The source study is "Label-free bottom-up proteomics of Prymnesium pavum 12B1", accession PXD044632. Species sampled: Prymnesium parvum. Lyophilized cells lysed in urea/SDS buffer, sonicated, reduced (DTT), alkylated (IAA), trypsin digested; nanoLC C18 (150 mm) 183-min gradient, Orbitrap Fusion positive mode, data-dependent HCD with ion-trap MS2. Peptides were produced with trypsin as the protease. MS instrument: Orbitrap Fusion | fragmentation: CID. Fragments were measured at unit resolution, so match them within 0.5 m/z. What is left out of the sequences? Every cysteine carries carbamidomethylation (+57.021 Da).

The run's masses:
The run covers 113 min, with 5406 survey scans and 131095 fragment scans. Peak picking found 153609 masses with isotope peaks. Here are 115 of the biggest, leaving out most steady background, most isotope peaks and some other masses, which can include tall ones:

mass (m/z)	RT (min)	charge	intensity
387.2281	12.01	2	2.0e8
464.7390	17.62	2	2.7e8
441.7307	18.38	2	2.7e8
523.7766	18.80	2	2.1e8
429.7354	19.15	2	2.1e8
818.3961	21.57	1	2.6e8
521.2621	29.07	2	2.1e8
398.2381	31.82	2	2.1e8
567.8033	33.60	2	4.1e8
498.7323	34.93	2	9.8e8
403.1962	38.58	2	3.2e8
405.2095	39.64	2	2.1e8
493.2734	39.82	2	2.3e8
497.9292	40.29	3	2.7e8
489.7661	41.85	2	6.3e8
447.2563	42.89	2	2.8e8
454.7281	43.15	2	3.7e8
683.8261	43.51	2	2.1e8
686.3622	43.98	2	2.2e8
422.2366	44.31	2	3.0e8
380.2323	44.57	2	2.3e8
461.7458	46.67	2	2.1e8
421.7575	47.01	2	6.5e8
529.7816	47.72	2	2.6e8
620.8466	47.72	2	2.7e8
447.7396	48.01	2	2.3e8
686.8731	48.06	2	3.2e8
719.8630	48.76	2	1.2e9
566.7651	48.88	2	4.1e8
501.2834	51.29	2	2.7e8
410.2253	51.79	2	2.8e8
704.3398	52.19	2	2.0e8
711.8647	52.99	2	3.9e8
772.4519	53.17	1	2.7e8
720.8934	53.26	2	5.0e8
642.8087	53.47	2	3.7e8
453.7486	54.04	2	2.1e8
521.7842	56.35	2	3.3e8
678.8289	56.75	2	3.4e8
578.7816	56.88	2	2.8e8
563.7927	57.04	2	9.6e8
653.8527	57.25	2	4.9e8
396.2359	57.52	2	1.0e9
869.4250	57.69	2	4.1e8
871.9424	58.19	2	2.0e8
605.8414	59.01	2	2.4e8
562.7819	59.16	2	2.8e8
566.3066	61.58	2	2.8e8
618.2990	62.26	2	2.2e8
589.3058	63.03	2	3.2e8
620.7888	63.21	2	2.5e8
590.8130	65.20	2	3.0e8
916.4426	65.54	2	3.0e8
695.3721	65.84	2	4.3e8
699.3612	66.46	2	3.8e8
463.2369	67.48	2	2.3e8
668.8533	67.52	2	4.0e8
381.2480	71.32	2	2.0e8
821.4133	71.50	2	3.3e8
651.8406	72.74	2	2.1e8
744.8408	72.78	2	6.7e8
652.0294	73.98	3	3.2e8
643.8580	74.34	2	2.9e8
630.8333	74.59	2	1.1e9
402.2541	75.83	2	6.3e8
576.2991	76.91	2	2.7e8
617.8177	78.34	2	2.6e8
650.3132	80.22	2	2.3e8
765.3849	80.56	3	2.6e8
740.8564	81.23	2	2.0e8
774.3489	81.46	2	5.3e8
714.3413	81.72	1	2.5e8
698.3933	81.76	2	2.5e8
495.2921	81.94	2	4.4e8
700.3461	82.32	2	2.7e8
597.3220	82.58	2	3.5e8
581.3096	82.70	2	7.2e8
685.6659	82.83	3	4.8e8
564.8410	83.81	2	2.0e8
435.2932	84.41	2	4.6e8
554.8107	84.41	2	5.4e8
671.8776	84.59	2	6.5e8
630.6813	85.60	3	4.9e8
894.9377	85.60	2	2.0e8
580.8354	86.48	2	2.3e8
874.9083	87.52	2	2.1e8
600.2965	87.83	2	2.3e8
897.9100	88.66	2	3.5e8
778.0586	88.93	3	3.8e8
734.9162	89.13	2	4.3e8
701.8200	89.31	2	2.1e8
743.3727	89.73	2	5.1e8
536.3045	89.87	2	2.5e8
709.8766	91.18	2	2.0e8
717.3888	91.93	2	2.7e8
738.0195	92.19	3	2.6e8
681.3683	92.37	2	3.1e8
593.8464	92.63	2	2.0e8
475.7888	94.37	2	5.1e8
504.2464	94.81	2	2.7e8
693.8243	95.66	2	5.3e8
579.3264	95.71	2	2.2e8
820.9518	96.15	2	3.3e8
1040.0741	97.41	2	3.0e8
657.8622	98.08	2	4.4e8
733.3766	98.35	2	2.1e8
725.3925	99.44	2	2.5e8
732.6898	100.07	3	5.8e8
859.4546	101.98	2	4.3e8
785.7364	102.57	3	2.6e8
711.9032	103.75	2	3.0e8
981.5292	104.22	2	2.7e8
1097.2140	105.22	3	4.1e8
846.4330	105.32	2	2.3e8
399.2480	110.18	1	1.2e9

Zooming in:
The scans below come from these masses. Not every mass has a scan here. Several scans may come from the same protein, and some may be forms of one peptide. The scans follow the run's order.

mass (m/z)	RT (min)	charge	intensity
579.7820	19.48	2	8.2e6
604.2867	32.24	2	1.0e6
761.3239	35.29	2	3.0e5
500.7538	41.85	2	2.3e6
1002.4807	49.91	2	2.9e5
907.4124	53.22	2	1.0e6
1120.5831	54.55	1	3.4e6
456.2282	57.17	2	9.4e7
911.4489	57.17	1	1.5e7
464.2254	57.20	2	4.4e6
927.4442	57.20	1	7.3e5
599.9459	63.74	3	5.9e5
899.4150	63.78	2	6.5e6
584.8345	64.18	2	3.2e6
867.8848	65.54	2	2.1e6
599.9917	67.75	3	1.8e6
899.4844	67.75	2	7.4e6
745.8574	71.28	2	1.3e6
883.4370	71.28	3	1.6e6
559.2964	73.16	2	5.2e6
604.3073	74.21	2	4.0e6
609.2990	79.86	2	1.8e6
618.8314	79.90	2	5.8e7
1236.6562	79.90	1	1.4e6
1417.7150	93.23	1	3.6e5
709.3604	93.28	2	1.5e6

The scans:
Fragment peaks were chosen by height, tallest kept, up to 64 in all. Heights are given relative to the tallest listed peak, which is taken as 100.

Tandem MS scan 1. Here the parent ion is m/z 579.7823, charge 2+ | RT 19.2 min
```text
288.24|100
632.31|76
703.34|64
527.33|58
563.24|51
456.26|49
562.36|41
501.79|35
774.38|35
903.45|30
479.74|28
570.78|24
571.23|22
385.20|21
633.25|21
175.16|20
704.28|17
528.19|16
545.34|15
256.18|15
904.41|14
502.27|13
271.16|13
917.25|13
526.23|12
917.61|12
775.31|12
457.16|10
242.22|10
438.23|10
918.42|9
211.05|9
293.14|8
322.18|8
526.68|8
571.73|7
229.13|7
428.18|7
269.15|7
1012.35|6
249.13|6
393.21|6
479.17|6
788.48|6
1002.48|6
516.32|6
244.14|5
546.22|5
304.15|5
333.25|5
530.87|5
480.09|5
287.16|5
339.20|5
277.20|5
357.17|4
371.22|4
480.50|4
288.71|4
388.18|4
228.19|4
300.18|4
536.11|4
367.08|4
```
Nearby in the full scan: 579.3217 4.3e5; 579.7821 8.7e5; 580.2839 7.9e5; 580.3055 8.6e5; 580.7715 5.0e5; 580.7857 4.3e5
Explained peaks: 242.22: b2, 244.14: y2, 388.18: y4, 570.78: prec-H2O^2, 917.25: y9, 1012.35: b10
Putative IDs:
1) LQEEAEAGSPK | favoured, 70%

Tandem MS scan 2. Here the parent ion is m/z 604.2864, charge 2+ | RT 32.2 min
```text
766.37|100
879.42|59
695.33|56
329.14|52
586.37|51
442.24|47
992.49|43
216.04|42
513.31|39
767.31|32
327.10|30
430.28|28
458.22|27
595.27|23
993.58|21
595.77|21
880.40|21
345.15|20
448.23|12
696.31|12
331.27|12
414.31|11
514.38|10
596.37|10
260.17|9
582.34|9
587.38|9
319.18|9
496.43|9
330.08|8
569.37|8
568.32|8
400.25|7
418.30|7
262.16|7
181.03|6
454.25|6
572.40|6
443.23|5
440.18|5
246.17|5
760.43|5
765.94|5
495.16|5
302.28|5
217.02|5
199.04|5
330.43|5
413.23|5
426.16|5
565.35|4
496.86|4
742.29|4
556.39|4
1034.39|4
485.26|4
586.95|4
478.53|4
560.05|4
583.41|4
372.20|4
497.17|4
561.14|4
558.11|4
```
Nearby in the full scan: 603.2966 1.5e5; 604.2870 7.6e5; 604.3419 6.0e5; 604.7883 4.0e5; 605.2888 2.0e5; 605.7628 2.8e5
Explained peaks: 199.04: b2-NH3, 216.04: b2, 262.16: y2, 319.18: y3, 329.14: b3, 414.31: a4, 430.28: y4-H2O, 440.18: y8^2, 442.24: b4, 443.23: b4 M+1, 448.23: y4, 496.86: y9^2, 513.31: b5, 514.38: b5 M+1, 572.40: a6, 582.34: b6-H2O, 595.27: prec-H2O^2, 695.33: y6, 696.31: y6 M+1, 742.29: b7-H2O, 760.43: b7, 766.37: y7, 767.31: y7 M+1, 879.42: y8, 880.40: y8 M+1, 992.49: y9, 993.58: y9 M+1
Putative IDs:
1) SQLIASCEGSR | secure, 99%

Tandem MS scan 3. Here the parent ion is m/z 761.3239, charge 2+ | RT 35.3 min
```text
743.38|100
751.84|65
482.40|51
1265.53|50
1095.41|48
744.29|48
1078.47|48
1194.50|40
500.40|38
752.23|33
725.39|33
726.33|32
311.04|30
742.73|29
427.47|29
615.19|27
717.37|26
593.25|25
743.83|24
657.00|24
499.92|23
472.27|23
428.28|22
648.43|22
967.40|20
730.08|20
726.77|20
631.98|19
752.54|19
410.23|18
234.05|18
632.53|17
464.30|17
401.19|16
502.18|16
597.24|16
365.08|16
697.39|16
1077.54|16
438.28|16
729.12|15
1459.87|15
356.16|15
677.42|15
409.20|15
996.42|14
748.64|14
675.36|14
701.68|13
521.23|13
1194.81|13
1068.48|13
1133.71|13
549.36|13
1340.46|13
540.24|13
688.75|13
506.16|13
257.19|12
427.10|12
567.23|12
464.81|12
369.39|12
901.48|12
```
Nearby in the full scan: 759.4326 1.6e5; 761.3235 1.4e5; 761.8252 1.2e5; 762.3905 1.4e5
Explained peaks: 234.05: y2, 257.19: b3, 409.20: b5-H2O, 410.23: b5-NH3, 427.10: b5 or y7^2, 751.84: prec-H2O^2, 967.40: y8, 1095.41: y9, 1194.50: y10, 1265.53: y11
Putative IDs:
1) ANAAVQDDCDDLSK | probable, 90%

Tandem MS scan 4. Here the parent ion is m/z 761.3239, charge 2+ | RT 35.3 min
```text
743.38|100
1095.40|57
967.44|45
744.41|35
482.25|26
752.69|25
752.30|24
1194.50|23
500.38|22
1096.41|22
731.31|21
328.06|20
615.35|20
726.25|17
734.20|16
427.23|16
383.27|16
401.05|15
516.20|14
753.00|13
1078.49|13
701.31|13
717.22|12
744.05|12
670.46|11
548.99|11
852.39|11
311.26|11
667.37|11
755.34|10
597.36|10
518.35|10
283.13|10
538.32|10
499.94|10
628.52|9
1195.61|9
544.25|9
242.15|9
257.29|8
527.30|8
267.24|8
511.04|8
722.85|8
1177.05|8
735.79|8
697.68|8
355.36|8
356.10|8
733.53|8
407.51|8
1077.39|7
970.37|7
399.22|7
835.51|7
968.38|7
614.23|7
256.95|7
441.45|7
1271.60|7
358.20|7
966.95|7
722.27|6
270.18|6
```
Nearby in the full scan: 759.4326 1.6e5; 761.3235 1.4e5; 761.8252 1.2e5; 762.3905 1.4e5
The same precursor as scan 3 and at about the same time. Recurring here: scan 3's y8, y9 and y10.
Explained peaks: 311.26: b4-NH3, 328.06: b4, 399.22: a5, 427.23: b5, 527.30: a6, 538.32: b6-NH3, 670.46: b7, 752.30: prec-H2O^2, 852.39: y7, 967.44: y8, 968.38: y8 M+1, 1077.39: y9-H2O, 1095.40: y9, 1096.41: y9 M+1, 1194.50: y10, 1195.61: y10 M+1, 1271.60: b12-NH3
Putative IDs:
1) ANAAVQDDCDDLSK | probable, 90%

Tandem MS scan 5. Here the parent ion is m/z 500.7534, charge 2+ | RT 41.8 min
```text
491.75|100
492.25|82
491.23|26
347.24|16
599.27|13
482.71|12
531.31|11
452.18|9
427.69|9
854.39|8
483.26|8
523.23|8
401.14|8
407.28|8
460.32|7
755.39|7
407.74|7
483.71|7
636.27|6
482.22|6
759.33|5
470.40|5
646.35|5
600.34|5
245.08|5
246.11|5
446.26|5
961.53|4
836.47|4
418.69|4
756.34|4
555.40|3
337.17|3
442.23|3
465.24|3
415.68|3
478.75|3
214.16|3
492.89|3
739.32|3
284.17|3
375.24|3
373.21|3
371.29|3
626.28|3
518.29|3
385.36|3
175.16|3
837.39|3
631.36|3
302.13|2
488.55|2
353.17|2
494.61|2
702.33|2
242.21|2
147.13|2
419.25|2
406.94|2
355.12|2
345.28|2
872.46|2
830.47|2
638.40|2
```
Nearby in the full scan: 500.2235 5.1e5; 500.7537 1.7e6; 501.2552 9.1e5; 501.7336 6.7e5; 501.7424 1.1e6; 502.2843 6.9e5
Explained peaks: 175.16: y1, 284.17: b3, 337.17: b4-H2O, 347.24: y3, 355.12: b4, 452.18: b5-H2O, 460.32: y4, 491.75: prec-H2O^2, 523.23: b6-H2O, 531.31: y5, 636.27: b7-H2O, 646.35: y6, 755.39: b8, 756.34: b8 M+1, 854.39: y9-NH3
Putative IDs:
1) EGPADAITAR | secure, 99%

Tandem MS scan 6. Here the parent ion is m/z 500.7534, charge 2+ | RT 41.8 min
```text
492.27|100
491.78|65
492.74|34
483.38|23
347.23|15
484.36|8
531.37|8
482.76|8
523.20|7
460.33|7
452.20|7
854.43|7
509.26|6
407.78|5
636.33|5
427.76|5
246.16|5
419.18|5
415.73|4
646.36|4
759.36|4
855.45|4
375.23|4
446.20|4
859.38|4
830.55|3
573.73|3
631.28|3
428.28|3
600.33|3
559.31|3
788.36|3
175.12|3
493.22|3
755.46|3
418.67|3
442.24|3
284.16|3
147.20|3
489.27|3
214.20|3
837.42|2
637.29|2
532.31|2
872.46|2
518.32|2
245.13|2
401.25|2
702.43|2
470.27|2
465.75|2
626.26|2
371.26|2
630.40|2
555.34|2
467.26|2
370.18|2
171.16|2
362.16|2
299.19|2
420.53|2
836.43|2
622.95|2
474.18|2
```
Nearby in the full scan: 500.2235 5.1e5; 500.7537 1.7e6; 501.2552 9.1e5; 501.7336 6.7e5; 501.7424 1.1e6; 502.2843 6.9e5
The same precursor as scan 5 and at about the same time. The peaks in common include that scan's b3, b8, y1, y3, y4, y5 and y6.
Explained peaks: 175.12: y1, 246.16: y2, 284.16: b3, 347.23: y3, 452.20: b5-H2O, 460.33: y4, 470.27: b5, 491.78: prec-H2O^2, 523.20: b6-H2O, 531.37: y5, 532.31: y5 M+1, 636.33: b7-H2O, 637.29: b7-H2O M+1, 646.36: y6, 755.46: b8, 854.43: y9-NH3, 855.45: y9-NH3 M+1
Putative IDs:
1) EGPADAITAR | secure, 99%

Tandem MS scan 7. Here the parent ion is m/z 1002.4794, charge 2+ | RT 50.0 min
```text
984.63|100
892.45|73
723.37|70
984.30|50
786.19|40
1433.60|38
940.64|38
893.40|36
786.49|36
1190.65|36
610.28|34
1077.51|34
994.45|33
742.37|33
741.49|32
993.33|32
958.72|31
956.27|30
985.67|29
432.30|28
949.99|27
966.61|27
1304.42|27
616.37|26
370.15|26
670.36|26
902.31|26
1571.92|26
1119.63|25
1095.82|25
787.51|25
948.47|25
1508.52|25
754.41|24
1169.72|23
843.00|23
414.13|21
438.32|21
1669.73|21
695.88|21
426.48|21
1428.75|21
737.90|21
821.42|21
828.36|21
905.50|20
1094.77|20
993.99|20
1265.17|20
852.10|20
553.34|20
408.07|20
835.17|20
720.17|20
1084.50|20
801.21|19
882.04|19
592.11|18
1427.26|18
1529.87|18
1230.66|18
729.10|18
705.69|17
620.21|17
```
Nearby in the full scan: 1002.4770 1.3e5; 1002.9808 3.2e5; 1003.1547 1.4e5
Explained peaks: 553.34: b6-H2O, 835.17: y9, 892.45: y10, 893.40: y10 M+1, 993.33: prec-H2O^2, 994.45: prec-NH3^2, 1119.63: y12, 1169.72: b12, 1190.65: y13, 1304.42: y14, 1433.60: y15, 1669.73: b18
Putative IDs:
1) SNAAVQENANLGGGGSIETSK | secure, 99%

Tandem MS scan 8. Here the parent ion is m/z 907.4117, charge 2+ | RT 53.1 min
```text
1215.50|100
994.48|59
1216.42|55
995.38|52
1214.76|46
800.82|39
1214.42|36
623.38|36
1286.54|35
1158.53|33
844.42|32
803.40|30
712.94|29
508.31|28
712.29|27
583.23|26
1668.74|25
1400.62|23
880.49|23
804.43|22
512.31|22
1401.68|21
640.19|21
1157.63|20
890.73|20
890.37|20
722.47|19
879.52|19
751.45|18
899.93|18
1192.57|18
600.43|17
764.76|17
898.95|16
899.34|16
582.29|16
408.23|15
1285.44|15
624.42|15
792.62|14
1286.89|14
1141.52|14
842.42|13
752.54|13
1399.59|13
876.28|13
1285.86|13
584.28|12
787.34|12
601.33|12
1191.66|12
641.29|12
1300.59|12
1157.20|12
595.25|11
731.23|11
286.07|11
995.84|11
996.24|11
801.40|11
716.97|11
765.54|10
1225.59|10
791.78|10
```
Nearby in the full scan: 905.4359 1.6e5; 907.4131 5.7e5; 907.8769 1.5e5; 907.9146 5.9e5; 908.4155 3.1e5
Explained peaks: 286.07: b3, 508.31: y4, 512.31: b5-NH3, 582.29: b6-H2O, 583.23: b6-NH3, 584.28: b6-NH3 M+1, 600.43: b6, 623.38: y5, 624.42: y5 M+1, 640.19: b7-NH3, 751.45: y6, 800.82: y14^2, 803.40: b8-NH3, 879.52: y7, 994.48: y8, 1157.63: y9, 1191.66: b11, 1214.76: y10, 1285.44: y11, 1399.59: y12
Putative IDs:
1) TLAENAGYDQQDTM[Oxidation]IK | secure, 99%

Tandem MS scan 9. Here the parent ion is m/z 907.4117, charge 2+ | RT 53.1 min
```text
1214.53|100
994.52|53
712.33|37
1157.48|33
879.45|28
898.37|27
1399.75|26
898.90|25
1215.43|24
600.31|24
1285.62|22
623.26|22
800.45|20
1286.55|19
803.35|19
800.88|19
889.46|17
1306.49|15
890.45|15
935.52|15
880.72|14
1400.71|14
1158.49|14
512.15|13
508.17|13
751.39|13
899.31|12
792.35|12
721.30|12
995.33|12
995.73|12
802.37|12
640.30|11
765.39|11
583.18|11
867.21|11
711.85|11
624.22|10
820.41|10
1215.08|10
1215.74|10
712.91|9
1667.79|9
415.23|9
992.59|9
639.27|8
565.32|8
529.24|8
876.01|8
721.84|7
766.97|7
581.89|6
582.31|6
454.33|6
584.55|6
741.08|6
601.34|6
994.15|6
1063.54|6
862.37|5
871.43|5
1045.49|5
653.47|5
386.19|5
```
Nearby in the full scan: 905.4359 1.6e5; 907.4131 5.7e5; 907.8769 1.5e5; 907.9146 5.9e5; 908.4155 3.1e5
The same precursor as scan 8 and at about the same time. Recurring here: that scan's y6, y7, y8, y9, y10, y11, y12 and y14^2.
Explained peaks: 415.23: b4, 508.17: y4, 512.15: b5-NH3, 529.24: b5, 582.31: b6-H2O, 583.18: b6-NH3, 600.31: b6, 601.34: b6 M+1, 623.26: y5, 624.22: y5 M+1, 639.27: b7-H2O, 640.30: b7-NH3, 751.39: y6, 800.45: y14^2, 802.37: b8-H2O, 803.35: b8-NH3, 820.41: b8, 862.37: y7-NH3, 879.45: y7, 898.37: prec-H2O^2, 935.52: b9, 994.52: y8, 995.33: y8 M+1, 1045.49: b10-H2O, 1063.54: b10, 1157.48: y9, 1158.49: y9 M+1, 1214.53: y10, 1285.62: y11, 1286.55: y11 M+1, 1306.49: b12, 1399.75: y12, 1400.71: y12 M+1, 1667.79: b15
Putative IDs:
1) TLAENAGYDQQDTM[Oxidation]IK | secure, 99%

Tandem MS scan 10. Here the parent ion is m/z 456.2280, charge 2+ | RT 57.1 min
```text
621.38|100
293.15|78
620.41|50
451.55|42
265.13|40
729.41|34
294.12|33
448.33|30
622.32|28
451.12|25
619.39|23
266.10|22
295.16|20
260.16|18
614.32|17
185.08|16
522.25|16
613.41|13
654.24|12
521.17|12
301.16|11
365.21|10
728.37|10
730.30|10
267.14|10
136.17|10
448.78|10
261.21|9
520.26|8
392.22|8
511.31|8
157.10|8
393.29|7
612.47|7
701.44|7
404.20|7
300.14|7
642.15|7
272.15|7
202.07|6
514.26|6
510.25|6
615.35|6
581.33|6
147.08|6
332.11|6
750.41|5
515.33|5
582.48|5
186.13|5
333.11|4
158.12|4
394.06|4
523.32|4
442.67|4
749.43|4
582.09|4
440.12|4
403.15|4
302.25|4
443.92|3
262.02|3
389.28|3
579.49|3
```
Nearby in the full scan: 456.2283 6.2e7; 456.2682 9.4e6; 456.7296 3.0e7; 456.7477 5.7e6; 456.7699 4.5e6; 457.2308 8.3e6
Explained peaks: 147.08: y1, 260.16: y2, 265.13: a2, 293.15: b2, 389.28: y3, 392.22: b3, 520.26: y4, 619.39: y5
Putative IDs:
1) YEVMEIK | secure, 98%

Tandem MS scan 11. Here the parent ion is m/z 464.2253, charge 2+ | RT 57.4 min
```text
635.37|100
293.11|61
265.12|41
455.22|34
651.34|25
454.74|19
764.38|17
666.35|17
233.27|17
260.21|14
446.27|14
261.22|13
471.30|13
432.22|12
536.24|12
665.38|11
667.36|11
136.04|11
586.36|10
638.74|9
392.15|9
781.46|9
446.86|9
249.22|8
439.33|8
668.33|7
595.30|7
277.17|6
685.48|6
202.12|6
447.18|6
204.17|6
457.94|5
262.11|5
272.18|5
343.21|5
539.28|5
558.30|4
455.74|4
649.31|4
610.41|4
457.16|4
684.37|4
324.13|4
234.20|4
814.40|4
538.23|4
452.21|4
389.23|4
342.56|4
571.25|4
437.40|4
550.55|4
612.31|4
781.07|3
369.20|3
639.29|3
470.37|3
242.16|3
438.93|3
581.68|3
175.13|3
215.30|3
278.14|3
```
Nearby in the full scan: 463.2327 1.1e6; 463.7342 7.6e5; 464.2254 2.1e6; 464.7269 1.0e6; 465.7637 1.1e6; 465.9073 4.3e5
Compared with scan 10, this peptide measures about 15.99 Da heavier. The peaks in common include that scan's b2, b3, y2 and y3. Shifted by that mass: that scan's y4 to 536.24, y5 to 635.37.
Explained peaks: 242.16: y2-H2O, 260.21: y2, 265.12: a2, 293.11: b2, 389.23: y3, 392.15: b3, 455.22: prec-H2O^2, 536.24: y4, 539.28: b4, 635.37: y5, 764.38: y6, 781.46: b6
Putative IDs:
1) YEVM[Oxidation]EIK | secure, 99%

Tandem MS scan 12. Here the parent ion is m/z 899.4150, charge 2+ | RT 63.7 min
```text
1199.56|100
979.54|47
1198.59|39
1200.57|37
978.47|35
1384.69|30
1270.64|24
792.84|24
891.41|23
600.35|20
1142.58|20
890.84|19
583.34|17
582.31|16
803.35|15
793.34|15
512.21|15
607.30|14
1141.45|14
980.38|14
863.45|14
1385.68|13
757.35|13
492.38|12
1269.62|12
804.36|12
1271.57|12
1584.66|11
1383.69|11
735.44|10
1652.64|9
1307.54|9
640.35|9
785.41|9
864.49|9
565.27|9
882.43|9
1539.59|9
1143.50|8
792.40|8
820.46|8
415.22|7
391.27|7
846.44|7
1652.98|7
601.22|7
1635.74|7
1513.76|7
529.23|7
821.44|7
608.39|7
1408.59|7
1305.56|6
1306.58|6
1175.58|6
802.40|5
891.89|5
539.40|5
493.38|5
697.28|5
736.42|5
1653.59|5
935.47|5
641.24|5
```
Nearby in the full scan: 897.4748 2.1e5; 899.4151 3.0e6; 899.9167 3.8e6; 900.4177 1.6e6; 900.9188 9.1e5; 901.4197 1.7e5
Against scan 8, this peptide measures about 15.99 Da lighter. Shared peaks include scan 8's b6. Shifted by that mass: scan 8's y4 to 492.38, y5 to 607.30, y6 to 735.44, y7 to 863.45, y8 to 978.47.
Explained peaks: 391.27: y3, 415.22: b4, 492.38: y4, 493.38: y4 M+1, 512.21: b5-NH3, 529.23: b5, 582.31: b6-H2O, 583.34: b6-NH3, 600.35: b6, 601.22: b6 M+1, 607.30: y5, 608.39: y5 M+1, 640.35: b7-NH3, 641.24: b7-NH3 M+1, 735.44: y6, 736.42: y6 M+1, 792.84: y14^2, 802.40: b8-H2O, 803.35: b8-NH3, 820.46: b8, 846.44: y7-NH3, 863.45: y7, 864.49: y7 M+1, 935.47: b9, 978.47: y8, 1141.45: y9, 1198.59: y10, 1269.62: y11, 1306.58: b12, 1383.69: y12
Putative IDs:
1) TLAENAGYDQQDTMIK | secure, 99%

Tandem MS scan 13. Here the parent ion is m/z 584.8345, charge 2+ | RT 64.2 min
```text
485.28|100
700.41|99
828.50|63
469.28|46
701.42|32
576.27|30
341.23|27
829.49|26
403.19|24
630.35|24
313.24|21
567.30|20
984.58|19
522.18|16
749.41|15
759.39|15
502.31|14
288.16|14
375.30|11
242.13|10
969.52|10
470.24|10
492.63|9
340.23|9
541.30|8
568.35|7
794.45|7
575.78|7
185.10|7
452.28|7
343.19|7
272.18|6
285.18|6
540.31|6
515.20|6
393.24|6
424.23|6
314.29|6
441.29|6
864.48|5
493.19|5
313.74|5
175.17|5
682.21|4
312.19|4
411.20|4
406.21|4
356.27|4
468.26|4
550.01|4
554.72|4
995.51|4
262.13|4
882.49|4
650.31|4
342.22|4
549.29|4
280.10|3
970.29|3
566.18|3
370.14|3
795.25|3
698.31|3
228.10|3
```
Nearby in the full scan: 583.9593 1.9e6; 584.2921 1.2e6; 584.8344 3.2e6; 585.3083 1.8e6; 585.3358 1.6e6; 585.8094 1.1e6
Explained peaks: 175.17: y1, 185.10: b2, 242.13: b3, 262.13: y2, 313.24: a4, 341.23: b4, 375.30: y3, 441.29: a5, 452.28: b5-NH3, 469.28: b5, 470.24: b5 M+1, 700.41: y6, 701.42: y6 M+1, 794.45: b8, 795.25: b8 M+1, 828.50: y7, 829.49: y7 M+1, 984.58: y9
Putative IDs:
1) ALGVQPEVLSR | secure, 99%

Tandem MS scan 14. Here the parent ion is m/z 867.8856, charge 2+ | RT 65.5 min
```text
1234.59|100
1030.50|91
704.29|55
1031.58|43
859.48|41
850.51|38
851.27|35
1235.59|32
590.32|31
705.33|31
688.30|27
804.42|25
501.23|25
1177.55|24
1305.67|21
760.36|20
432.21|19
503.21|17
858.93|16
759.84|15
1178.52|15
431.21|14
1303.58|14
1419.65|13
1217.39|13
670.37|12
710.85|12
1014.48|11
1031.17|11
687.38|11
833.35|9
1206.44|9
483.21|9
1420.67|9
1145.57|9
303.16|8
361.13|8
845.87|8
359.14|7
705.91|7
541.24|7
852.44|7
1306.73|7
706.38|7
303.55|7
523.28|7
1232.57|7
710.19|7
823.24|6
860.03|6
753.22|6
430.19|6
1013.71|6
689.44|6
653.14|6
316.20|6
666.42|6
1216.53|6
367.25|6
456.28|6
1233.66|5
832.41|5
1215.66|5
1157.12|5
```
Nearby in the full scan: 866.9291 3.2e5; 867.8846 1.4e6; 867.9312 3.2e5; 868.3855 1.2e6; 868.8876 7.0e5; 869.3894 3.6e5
Explained peaks: 303.16: y2, 316.20: b3, 430.19: b4, 432.21: y3, 483.21: b5-H2O, 501.23: b5, 503.21: y4, 541.24: b6-NH3, 590.32: y5, 687.38: b7-H2O or y6-NH3, 688.30: b7-NH3, 689.44: b7-NH3 M+1, 704.29: y6, 759.84: y13^2, 858.93: prec-H2O^2, 1014.48: b9-NH3, 1030.50: y8, 1145.57: b10, 1177.55: y9, 1178.52: y9 M+1, 1215.66: b11-NH3, 1216.53: y10-H2O, 1232.57: b11, 1233.66: b11 M+1, 1234.59: y10, 1235.59: y10 M+1, 1303.58: b12, 1305.67: y11, 1306.73: y11 M+1, 1419.65: y12, 1420.67: y12 M+1
Putative IDs:
1) SEVNAGFYYNSAEQR | secure, 99%

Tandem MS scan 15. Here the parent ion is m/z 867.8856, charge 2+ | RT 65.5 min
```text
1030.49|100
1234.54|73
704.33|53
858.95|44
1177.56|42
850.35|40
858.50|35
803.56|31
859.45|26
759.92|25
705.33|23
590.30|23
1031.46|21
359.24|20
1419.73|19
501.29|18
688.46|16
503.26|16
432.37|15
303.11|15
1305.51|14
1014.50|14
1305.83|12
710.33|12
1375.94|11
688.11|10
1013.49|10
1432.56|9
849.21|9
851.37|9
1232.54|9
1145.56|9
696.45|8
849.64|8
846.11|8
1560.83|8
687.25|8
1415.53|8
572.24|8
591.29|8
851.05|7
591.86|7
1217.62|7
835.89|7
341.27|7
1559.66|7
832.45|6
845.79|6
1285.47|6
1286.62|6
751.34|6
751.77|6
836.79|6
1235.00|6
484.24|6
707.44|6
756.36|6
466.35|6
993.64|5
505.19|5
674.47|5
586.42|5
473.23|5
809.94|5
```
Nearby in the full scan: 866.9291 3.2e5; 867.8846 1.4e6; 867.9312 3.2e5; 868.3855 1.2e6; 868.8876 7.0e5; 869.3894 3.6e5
Same precursor as scan 14 and at about the same time. The peaks in common include scan 14's y5, y6, y8, y9, y10, y11, y12 and y13^2.
Explained peaks: 303.11: y2, 432.37: y3, 473.23: a5, 484.24: b5-NH3, 501.29: b5, 503.26: y4, 572.24: y5-H2O, 590.30: y5, 591.29: y5 M+1, 704.33: y6, 710.33: y12^2, 759.92: y13^2, 850.35: b8-H2O or y7-NH3, 858.95: prec-H2O^2, 1013.49: b9-H2O or y8-NH3, 1014.50: b9-NH3, 1030.49: y8, 1031.46: b9, 1145.56: b10, 1177.56: y9, 1217.62: y10-NH3, 1232.54: b11, 1234.54: y10, 1285.47: b12-H2O, 1305.51: y11, 1415.53: b13-NH3, 1419.73: y12, 1432.56: b13
Putative IDs:
1) SEVNAGFYYNSAEQR | secure, 99%

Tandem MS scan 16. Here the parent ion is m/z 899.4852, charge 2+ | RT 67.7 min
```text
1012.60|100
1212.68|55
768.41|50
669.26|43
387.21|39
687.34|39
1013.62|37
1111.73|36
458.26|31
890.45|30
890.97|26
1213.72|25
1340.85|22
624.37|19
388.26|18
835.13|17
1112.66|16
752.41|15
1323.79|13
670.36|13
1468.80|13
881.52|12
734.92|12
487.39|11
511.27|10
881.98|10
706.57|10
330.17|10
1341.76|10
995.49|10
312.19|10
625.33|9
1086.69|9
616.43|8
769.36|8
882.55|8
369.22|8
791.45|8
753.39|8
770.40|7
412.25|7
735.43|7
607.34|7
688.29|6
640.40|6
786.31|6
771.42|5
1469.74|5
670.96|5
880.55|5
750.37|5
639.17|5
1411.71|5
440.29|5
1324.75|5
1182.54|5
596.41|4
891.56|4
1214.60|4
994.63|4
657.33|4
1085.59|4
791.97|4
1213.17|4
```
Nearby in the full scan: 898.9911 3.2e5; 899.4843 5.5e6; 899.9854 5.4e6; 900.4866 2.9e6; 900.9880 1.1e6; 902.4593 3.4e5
Explained peaks: 312.19: b3-H2O, 330.17: b3, 369.22: b4-H2O, 387.21: b4, 440.29: b5-H2O, 458.26: b5, 487.39: y4, 616.43: y5, 669.26: b7-H2O, 670.96: y12^2, 687.34: b7, 688.29: b7 M+1, 706.57: y13^2, 734.92: y14^2, 768.41: b8-H2O, 786.31: b8, 791.45: y15^2, 835.13: y16^2, 880.55: y8-H2O, 881.52: y8-NH3, 890.45: prec-H2O^2, 994.63: y9-H2O, 995.49: y9-NH3, 1012.60: y9, 1013.62: y9 M+1, 1111.73: y10, 1112.66: y10 M+1, 1182.54: b12, 1212.68: y11, 1323.79: y12-NH3, 1324.75: y12-NH3 M+1, 1340.85: y12, 1341.76: y12 M+1, 1411.71: y13, 1468.80: y14, 1469.74: y14 M+1
Putative IDs:
1) [Acetyl]-SSLGAQTVNPNAEVLKK | secure, 99%

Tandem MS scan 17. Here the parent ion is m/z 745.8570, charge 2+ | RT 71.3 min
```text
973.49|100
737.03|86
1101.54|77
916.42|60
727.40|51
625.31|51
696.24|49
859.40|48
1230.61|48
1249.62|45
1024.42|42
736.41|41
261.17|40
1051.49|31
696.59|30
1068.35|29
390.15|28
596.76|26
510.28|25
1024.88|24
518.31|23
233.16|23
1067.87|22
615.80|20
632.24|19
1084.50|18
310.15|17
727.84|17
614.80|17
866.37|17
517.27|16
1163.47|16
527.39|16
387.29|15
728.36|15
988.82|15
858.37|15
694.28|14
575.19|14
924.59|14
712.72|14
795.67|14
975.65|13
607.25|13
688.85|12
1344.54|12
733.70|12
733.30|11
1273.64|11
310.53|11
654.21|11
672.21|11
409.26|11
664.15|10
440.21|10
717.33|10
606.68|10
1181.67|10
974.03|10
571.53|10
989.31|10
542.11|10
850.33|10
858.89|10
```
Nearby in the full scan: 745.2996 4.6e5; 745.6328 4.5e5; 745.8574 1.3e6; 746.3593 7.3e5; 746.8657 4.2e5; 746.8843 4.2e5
Explained peaks: 233.16: a2, 261.17: b2, 310.15: y2, 390.15: b3, 409.26: y3, 510.28: y4, 518.31: b4, 575.19: b5, 607.25: y5-H2O, 615.80: y11^2, 625.31: y5, 632.24: b6, 696.24: y6, 737.03: prec-H2O^2, 859.40: y7, 866.37: b8, 916.42: y8, 973.49: y9, 1084.50: y10-NH3, 1101.54: y10, 1163.47: b11-H2O, 1181.67: b11, 1230.61: y11, 1344.54: b12
Putative IDs:
1) FLEQGGYADTVYK | secure, 99%

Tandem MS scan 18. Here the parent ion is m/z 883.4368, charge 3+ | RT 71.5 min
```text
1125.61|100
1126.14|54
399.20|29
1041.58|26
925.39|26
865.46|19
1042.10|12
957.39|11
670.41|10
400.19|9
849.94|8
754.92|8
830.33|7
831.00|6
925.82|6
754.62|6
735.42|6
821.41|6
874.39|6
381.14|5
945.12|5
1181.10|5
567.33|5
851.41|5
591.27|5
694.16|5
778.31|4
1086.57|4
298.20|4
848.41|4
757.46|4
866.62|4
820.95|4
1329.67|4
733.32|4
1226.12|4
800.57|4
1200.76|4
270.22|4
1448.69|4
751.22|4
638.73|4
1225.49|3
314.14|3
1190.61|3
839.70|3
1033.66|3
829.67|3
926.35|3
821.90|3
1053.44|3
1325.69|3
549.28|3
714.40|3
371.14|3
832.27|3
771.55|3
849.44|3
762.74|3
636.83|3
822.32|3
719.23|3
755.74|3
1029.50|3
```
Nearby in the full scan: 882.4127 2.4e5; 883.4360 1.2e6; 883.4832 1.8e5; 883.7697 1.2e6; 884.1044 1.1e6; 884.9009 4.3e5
Explained peaks: 270.22: b3, 399.20: b4, 400.19: b4 M+1, 549.28: b6-H2O, 567.33: b6, 670.41: y6, 735.42: b8, 849.94: y25^3, 925.39: y9, 957.39: y18^2, 1041.58: y20^2, 1125.61: y22^2, 1200.76: y11, 1329.67: y12, 1448.69: b15
Putative IDs:
1) TPAEPAPAPESSALEFKPASPPAEEK | secure, 99%

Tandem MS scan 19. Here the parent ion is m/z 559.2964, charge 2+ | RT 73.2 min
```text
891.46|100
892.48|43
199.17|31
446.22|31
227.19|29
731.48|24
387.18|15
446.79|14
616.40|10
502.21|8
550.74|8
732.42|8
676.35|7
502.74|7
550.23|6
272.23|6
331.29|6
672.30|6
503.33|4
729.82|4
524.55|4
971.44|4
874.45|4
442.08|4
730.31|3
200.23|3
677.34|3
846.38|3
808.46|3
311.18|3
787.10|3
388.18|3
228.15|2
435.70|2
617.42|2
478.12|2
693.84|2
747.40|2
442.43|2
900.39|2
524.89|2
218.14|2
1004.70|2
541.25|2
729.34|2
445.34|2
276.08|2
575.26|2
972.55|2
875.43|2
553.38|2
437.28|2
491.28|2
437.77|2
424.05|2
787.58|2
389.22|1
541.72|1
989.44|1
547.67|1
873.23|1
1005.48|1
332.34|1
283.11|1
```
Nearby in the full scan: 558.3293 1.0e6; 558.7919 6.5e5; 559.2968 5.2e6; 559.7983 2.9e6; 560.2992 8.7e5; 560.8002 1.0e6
Explained peaks: 199.17: a2, 218.14: y2, 227.19: b2, 331.29: y3, 387.18: b3, 388.18: b3 M+1, 446.22: y4, 502.21: b4, 502.74: y9^2, 616.40: y6, 617.42: y6 M+1, 672.30: b6, 731.48: y7, 732.42: y7 M+1, 874.45: y8-NH3, 875.43: y8-NH3 M+1, 891.46: y8, 892.48: y8 M+1, 900.39: b8, 971.44: b9, 972.55: b9 M+1
Putative IDs:
1) LLCDGIDLAK | secure, 99%

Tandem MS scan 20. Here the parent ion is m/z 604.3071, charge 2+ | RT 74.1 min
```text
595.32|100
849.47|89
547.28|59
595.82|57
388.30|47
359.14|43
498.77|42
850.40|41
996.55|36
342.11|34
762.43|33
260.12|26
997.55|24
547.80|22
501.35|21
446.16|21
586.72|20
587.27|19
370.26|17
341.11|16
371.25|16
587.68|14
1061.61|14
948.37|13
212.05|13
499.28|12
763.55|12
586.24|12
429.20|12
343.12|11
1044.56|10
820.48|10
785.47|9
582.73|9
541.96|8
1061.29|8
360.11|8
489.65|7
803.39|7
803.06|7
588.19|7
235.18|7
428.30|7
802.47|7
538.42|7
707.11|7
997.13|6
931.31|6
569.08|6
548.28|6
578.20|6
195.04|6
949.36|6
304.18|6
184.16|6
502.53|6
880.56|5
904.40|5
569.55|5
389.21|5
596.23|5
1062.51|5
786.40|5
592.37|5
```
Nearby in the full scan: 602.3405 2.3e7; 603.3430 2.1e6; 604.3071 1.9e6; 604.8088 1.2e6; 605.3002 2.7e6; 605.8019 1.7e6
Explained peaks: 184.16: a2, 195.04: b2-NH3, 212.05: b2, 260.12: y2, 341.11: b3-H2O, 342.11: b3-NH3, 359.14: b3, 360.11: b3 M+1, 370.26: y3-H2O, 388.30: y3, 389.21: y3 M+1, 428.30: b4-H2O, 429.20: b4-NH3, 446.16: b4, 498.77: y8^2, 501.35: y4, 502.53: y4 M+1, 547.28: y9^2, 578.20: a5, 595.32: prec-H2O^2, 762.43: y6, 763.55: y6 M+1, 802.47: b7-H2O, 803.39: b7-NH3, 820.48: b7, 849.47: y7, 850.40: y7 M+1, 931.31: b8-NH3, 948.37: b8, 949.36: b8 M+1, 996.55: y8, 1044.56: b9-NH3, 1061.61: b9, 1062.51: b9 M+1
Putative IDs:
1) NPFSCTIQIK | secure, 99%

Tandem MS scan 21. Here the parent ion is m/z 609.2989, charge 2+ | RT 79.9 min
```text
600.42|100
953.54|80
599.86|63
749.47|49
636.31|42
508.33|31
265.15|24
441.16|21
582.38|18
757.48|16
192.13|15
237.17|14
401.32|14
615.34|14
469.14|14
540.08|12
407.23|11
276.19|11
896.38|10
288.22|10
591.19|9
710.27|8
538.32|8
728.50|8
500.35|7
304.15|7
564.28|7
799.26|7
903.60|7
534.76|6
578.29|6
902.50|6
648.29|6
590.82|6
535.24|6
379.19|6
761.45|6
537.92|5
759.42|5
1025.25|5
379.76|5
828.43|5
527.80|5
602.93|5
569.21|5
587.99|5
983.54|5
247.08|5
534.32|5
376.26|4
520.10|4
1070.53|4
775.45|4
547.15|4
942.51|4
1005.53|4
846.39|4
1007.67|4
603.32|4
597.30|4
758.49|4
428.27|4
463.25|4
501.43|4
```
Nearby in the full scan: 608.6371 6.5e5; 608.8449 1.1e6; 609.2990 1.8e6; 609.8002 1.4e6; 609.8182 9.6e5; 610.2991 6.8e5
Explained peaks: 237.17: a2, 247.08: b2-H2O, 265.15: b2, 276.19: y2, 304.15: b3-H2O, 407.23: y3, 441.16: a4, 469.14: b4, 508.33: y4, 527.80: y9^2, 564.28: b5-H2O, 582.38: b5, 600.42: prec-H2O^2, 636.31: y5, 710.27: b6, 749.47: y6, 896.38: y7, 942.51: b8, 953.54: y8
Putative IDs:
1) YTGFLQTMTR | secure, 99%

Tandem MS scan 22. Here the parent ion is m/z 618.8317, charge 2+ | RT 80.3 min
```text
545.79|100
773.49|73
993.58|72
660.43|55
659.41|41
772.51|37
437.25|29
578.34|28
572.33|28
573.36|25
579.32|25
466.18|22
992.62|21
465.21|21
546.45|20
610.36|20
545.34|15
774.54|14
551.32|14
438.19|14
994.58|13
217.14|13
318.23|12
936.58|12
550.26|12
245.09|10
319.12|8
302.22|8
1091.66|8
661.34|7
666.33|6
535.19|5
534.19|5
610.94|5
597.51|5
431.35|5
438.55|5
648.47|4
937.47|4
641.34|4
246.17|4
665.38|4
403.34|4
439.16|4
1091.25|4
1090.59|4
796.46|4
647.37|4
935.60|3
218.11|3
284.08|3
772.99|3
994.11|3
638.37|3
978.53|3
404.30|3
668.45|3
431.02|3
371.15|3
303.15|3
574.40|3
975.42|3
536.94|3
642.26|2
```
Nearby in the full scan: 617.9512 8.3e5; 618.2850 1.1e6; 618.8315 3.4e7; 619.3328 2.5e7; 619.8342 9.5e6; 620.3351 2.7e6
Explained peaks: 217.14: a2, 245.09: b2, 284.08: b3-H2O, 302.22: b3, 437.25: a4, 465.21: b4, 545.79: y11^2, 550.26: a5, 572.33: y6, 578.34: b5, 641.34: y7-H2O, 642.26: y7-H2O M+1, 647.37: b6-H2O, 659.41: y7, 665.38: b6, 772.51: y8, 935.60: y9, 992.62: y10, 1090.59: b11
Putative IDs:
1) FPGYLSPSAGLK | secure, 99%

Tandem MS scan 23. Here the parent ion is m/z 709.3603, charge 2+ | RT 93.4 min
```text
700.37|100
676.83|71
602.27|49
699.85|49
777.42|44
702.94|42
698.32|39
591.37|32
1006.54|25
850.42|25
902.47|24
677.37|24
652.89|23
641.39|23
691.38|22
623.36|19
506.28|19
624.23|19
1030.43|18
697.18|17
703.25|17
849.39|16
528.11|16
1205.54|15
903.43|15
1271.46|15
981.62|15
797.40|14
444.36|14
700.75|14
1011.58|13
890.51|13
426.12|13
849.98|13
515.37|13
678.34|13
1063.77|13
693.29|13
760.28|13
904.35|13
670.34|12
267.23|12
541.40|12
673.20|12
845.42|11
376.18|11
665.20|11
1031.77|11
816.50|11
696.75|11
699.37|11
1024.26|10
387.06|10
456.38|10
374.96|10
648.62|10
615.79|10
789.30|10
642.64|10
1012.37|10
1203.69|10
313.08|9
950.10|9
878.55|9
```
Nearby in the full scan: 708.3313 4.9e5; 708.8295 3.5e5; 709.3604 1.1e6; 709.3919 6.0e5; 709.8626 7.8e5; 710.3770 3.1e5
Explained peaks: 528.11: b5, 591.37: y5, 602.27: y11^2, 623.36: b6-H2O, 641.39: b6, 652.89: y12^2, 700.37: prec-H2O^2, 777.42: y7, 890.51: y8, 1203.69: y11, 1271.46: b12
Putative IDs:
1) [Acetyl]-ATPDTLADPYALK | secure, 99%

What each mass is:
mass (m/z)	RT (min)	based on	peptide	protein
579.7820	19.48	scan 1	LQEEAEAGSPK (uncertain)	T-complex protein 1 subunit zeta (A0AB34I864), if the peptide is right
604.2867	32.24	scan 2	SQLIASCEGSR	Plastid lipid-associated protein/fibrillin conserved domain-containing protein (A0AB34IQE1)
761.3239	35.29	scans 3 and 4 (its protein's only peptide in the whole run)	ANAAVQDDCDDLSK	Myosin motor domain-containing protein (A0AB34JBL7) (rests on one peptide)
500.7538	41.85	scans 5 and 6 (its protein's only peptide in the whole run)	EGPADAITAR	Uncharacterized protein (A0AB34JZT7) (rests on one peptide)
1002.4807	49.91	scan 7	SNAAVQENANLGGGGSIETSK	Myosin motor domain-containing protein (A0AB34IR19)
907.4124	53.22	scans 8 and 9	TLAENAGYDQQDTM[Oxidation]IK	T-complex protein 1 subunit zeta (A0AB34I864)
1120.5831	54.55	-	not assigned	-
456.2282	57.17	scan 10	YEVMEIK	Uncharacterized protein (A0AB34JTY3)
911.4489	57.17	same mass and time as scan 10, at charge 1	YEVMEIK	Uncharacterized protein (A0AB34JTY3)
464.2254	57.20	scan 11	YEVM[Oxidation]EIK	Uncharacterized protein (A0AB34JTY3)
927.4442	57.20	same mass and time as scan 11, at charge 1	YEVM[Oxidation]EIK	Uncharacterized protein (A0AB34JTY3)
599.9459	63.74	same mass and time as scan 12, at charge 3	TLAENAGYDQQDTMIK	T-complex protein 1 subunit zeta (A0AB34I864)
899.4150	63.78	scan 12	TLAENAGYDQQDTMIK	T-complex protein 1 subunit zeta (A0AB34I864)
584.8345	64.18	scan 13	ALGVQPEVLSR	TIR domain-containing protein (A0AB34K170)
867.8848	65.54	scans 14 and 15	SEVNAGFYYNSAEQR	T-complex protein 1 subunit zeta (A0AB34I864)
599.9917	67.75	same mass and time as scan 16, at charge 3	[Acetyl]-SSLGAQTVNPNAEVLKK	T-complex protein 1 subunit zeta (A0AB34I864)
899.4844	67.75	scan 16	[Acetyl]-SSLGAQTVNPNAEVLKK	T-complex protein 1 subunit zeta (A0AB34I864)
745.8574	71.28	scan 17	FLEQGGYADTVYK	Myosin motor domain-containing protein (A0AB34IR19)
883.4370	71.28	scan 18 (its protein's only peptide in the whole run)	TPAEPAPAPESSALEFKPASPPAEEK	Uncharacterized protein (A0AB34JS72) (rests on one peptide)
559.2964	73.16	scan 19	LLCDGIDLAK	T-complex protein 1 subunit zeta (A0AB34I864)
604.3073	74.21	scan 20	NPFSCTIQIK	T-complex protein 1 subunit zeta (A0AB34I864)
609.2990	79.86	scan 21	YTGFLQTMTR	Uncharacterized protein (A0AB34JZE3)
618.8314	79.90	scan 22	FPGYLSPSAGLK	Uncharacterized protein (A0AB34JTY3)
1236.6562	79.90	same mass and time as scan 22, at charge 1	FPGYLSPSAGLK	Uncharacterized protein (A0AB34JTY3)
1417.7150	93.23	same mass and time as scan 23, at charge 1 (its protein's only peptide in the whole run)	[Acetyl]-ATPDTLADPYALK	Mitochondrial import inner membrane translocase subunit TIM23 (A0AB34JSV0) (rests on one peptide)
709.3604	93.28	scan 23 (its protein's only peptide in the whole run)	[Acetyl]-ATPDTLADPYALK	Mitochondrial import inner membrane translocase subunit TIM23 (A0AB34JSV0) (rests on one peptide)

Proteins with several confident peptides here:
- Scans 7 and 17: 2 peptides of Myosin motor domain-containing protein (AB1Y20_008631, A0AB34IR19). These scans cover residues 186-206 and 1510-1522 of its 1731 residues.
- Scans 8, 9, 12, 14, 15, 16, 19 and 20: 5 peptides of T-complex protein 1 subunit zeta (AB1Y20_017140, A0AB34I864). These scans cover residues 2-18, 120-129, 245-259, 370-379 and 452-467 of its 533 residues. Scan 1 may belong here too.
- Scans 10, 11 and 22: 2 peptides of Uncharacterized protein (AB1Y20_019997, A0AB34JTY3). These scans cover residues 77-83 and 104-115 of its 229 residues.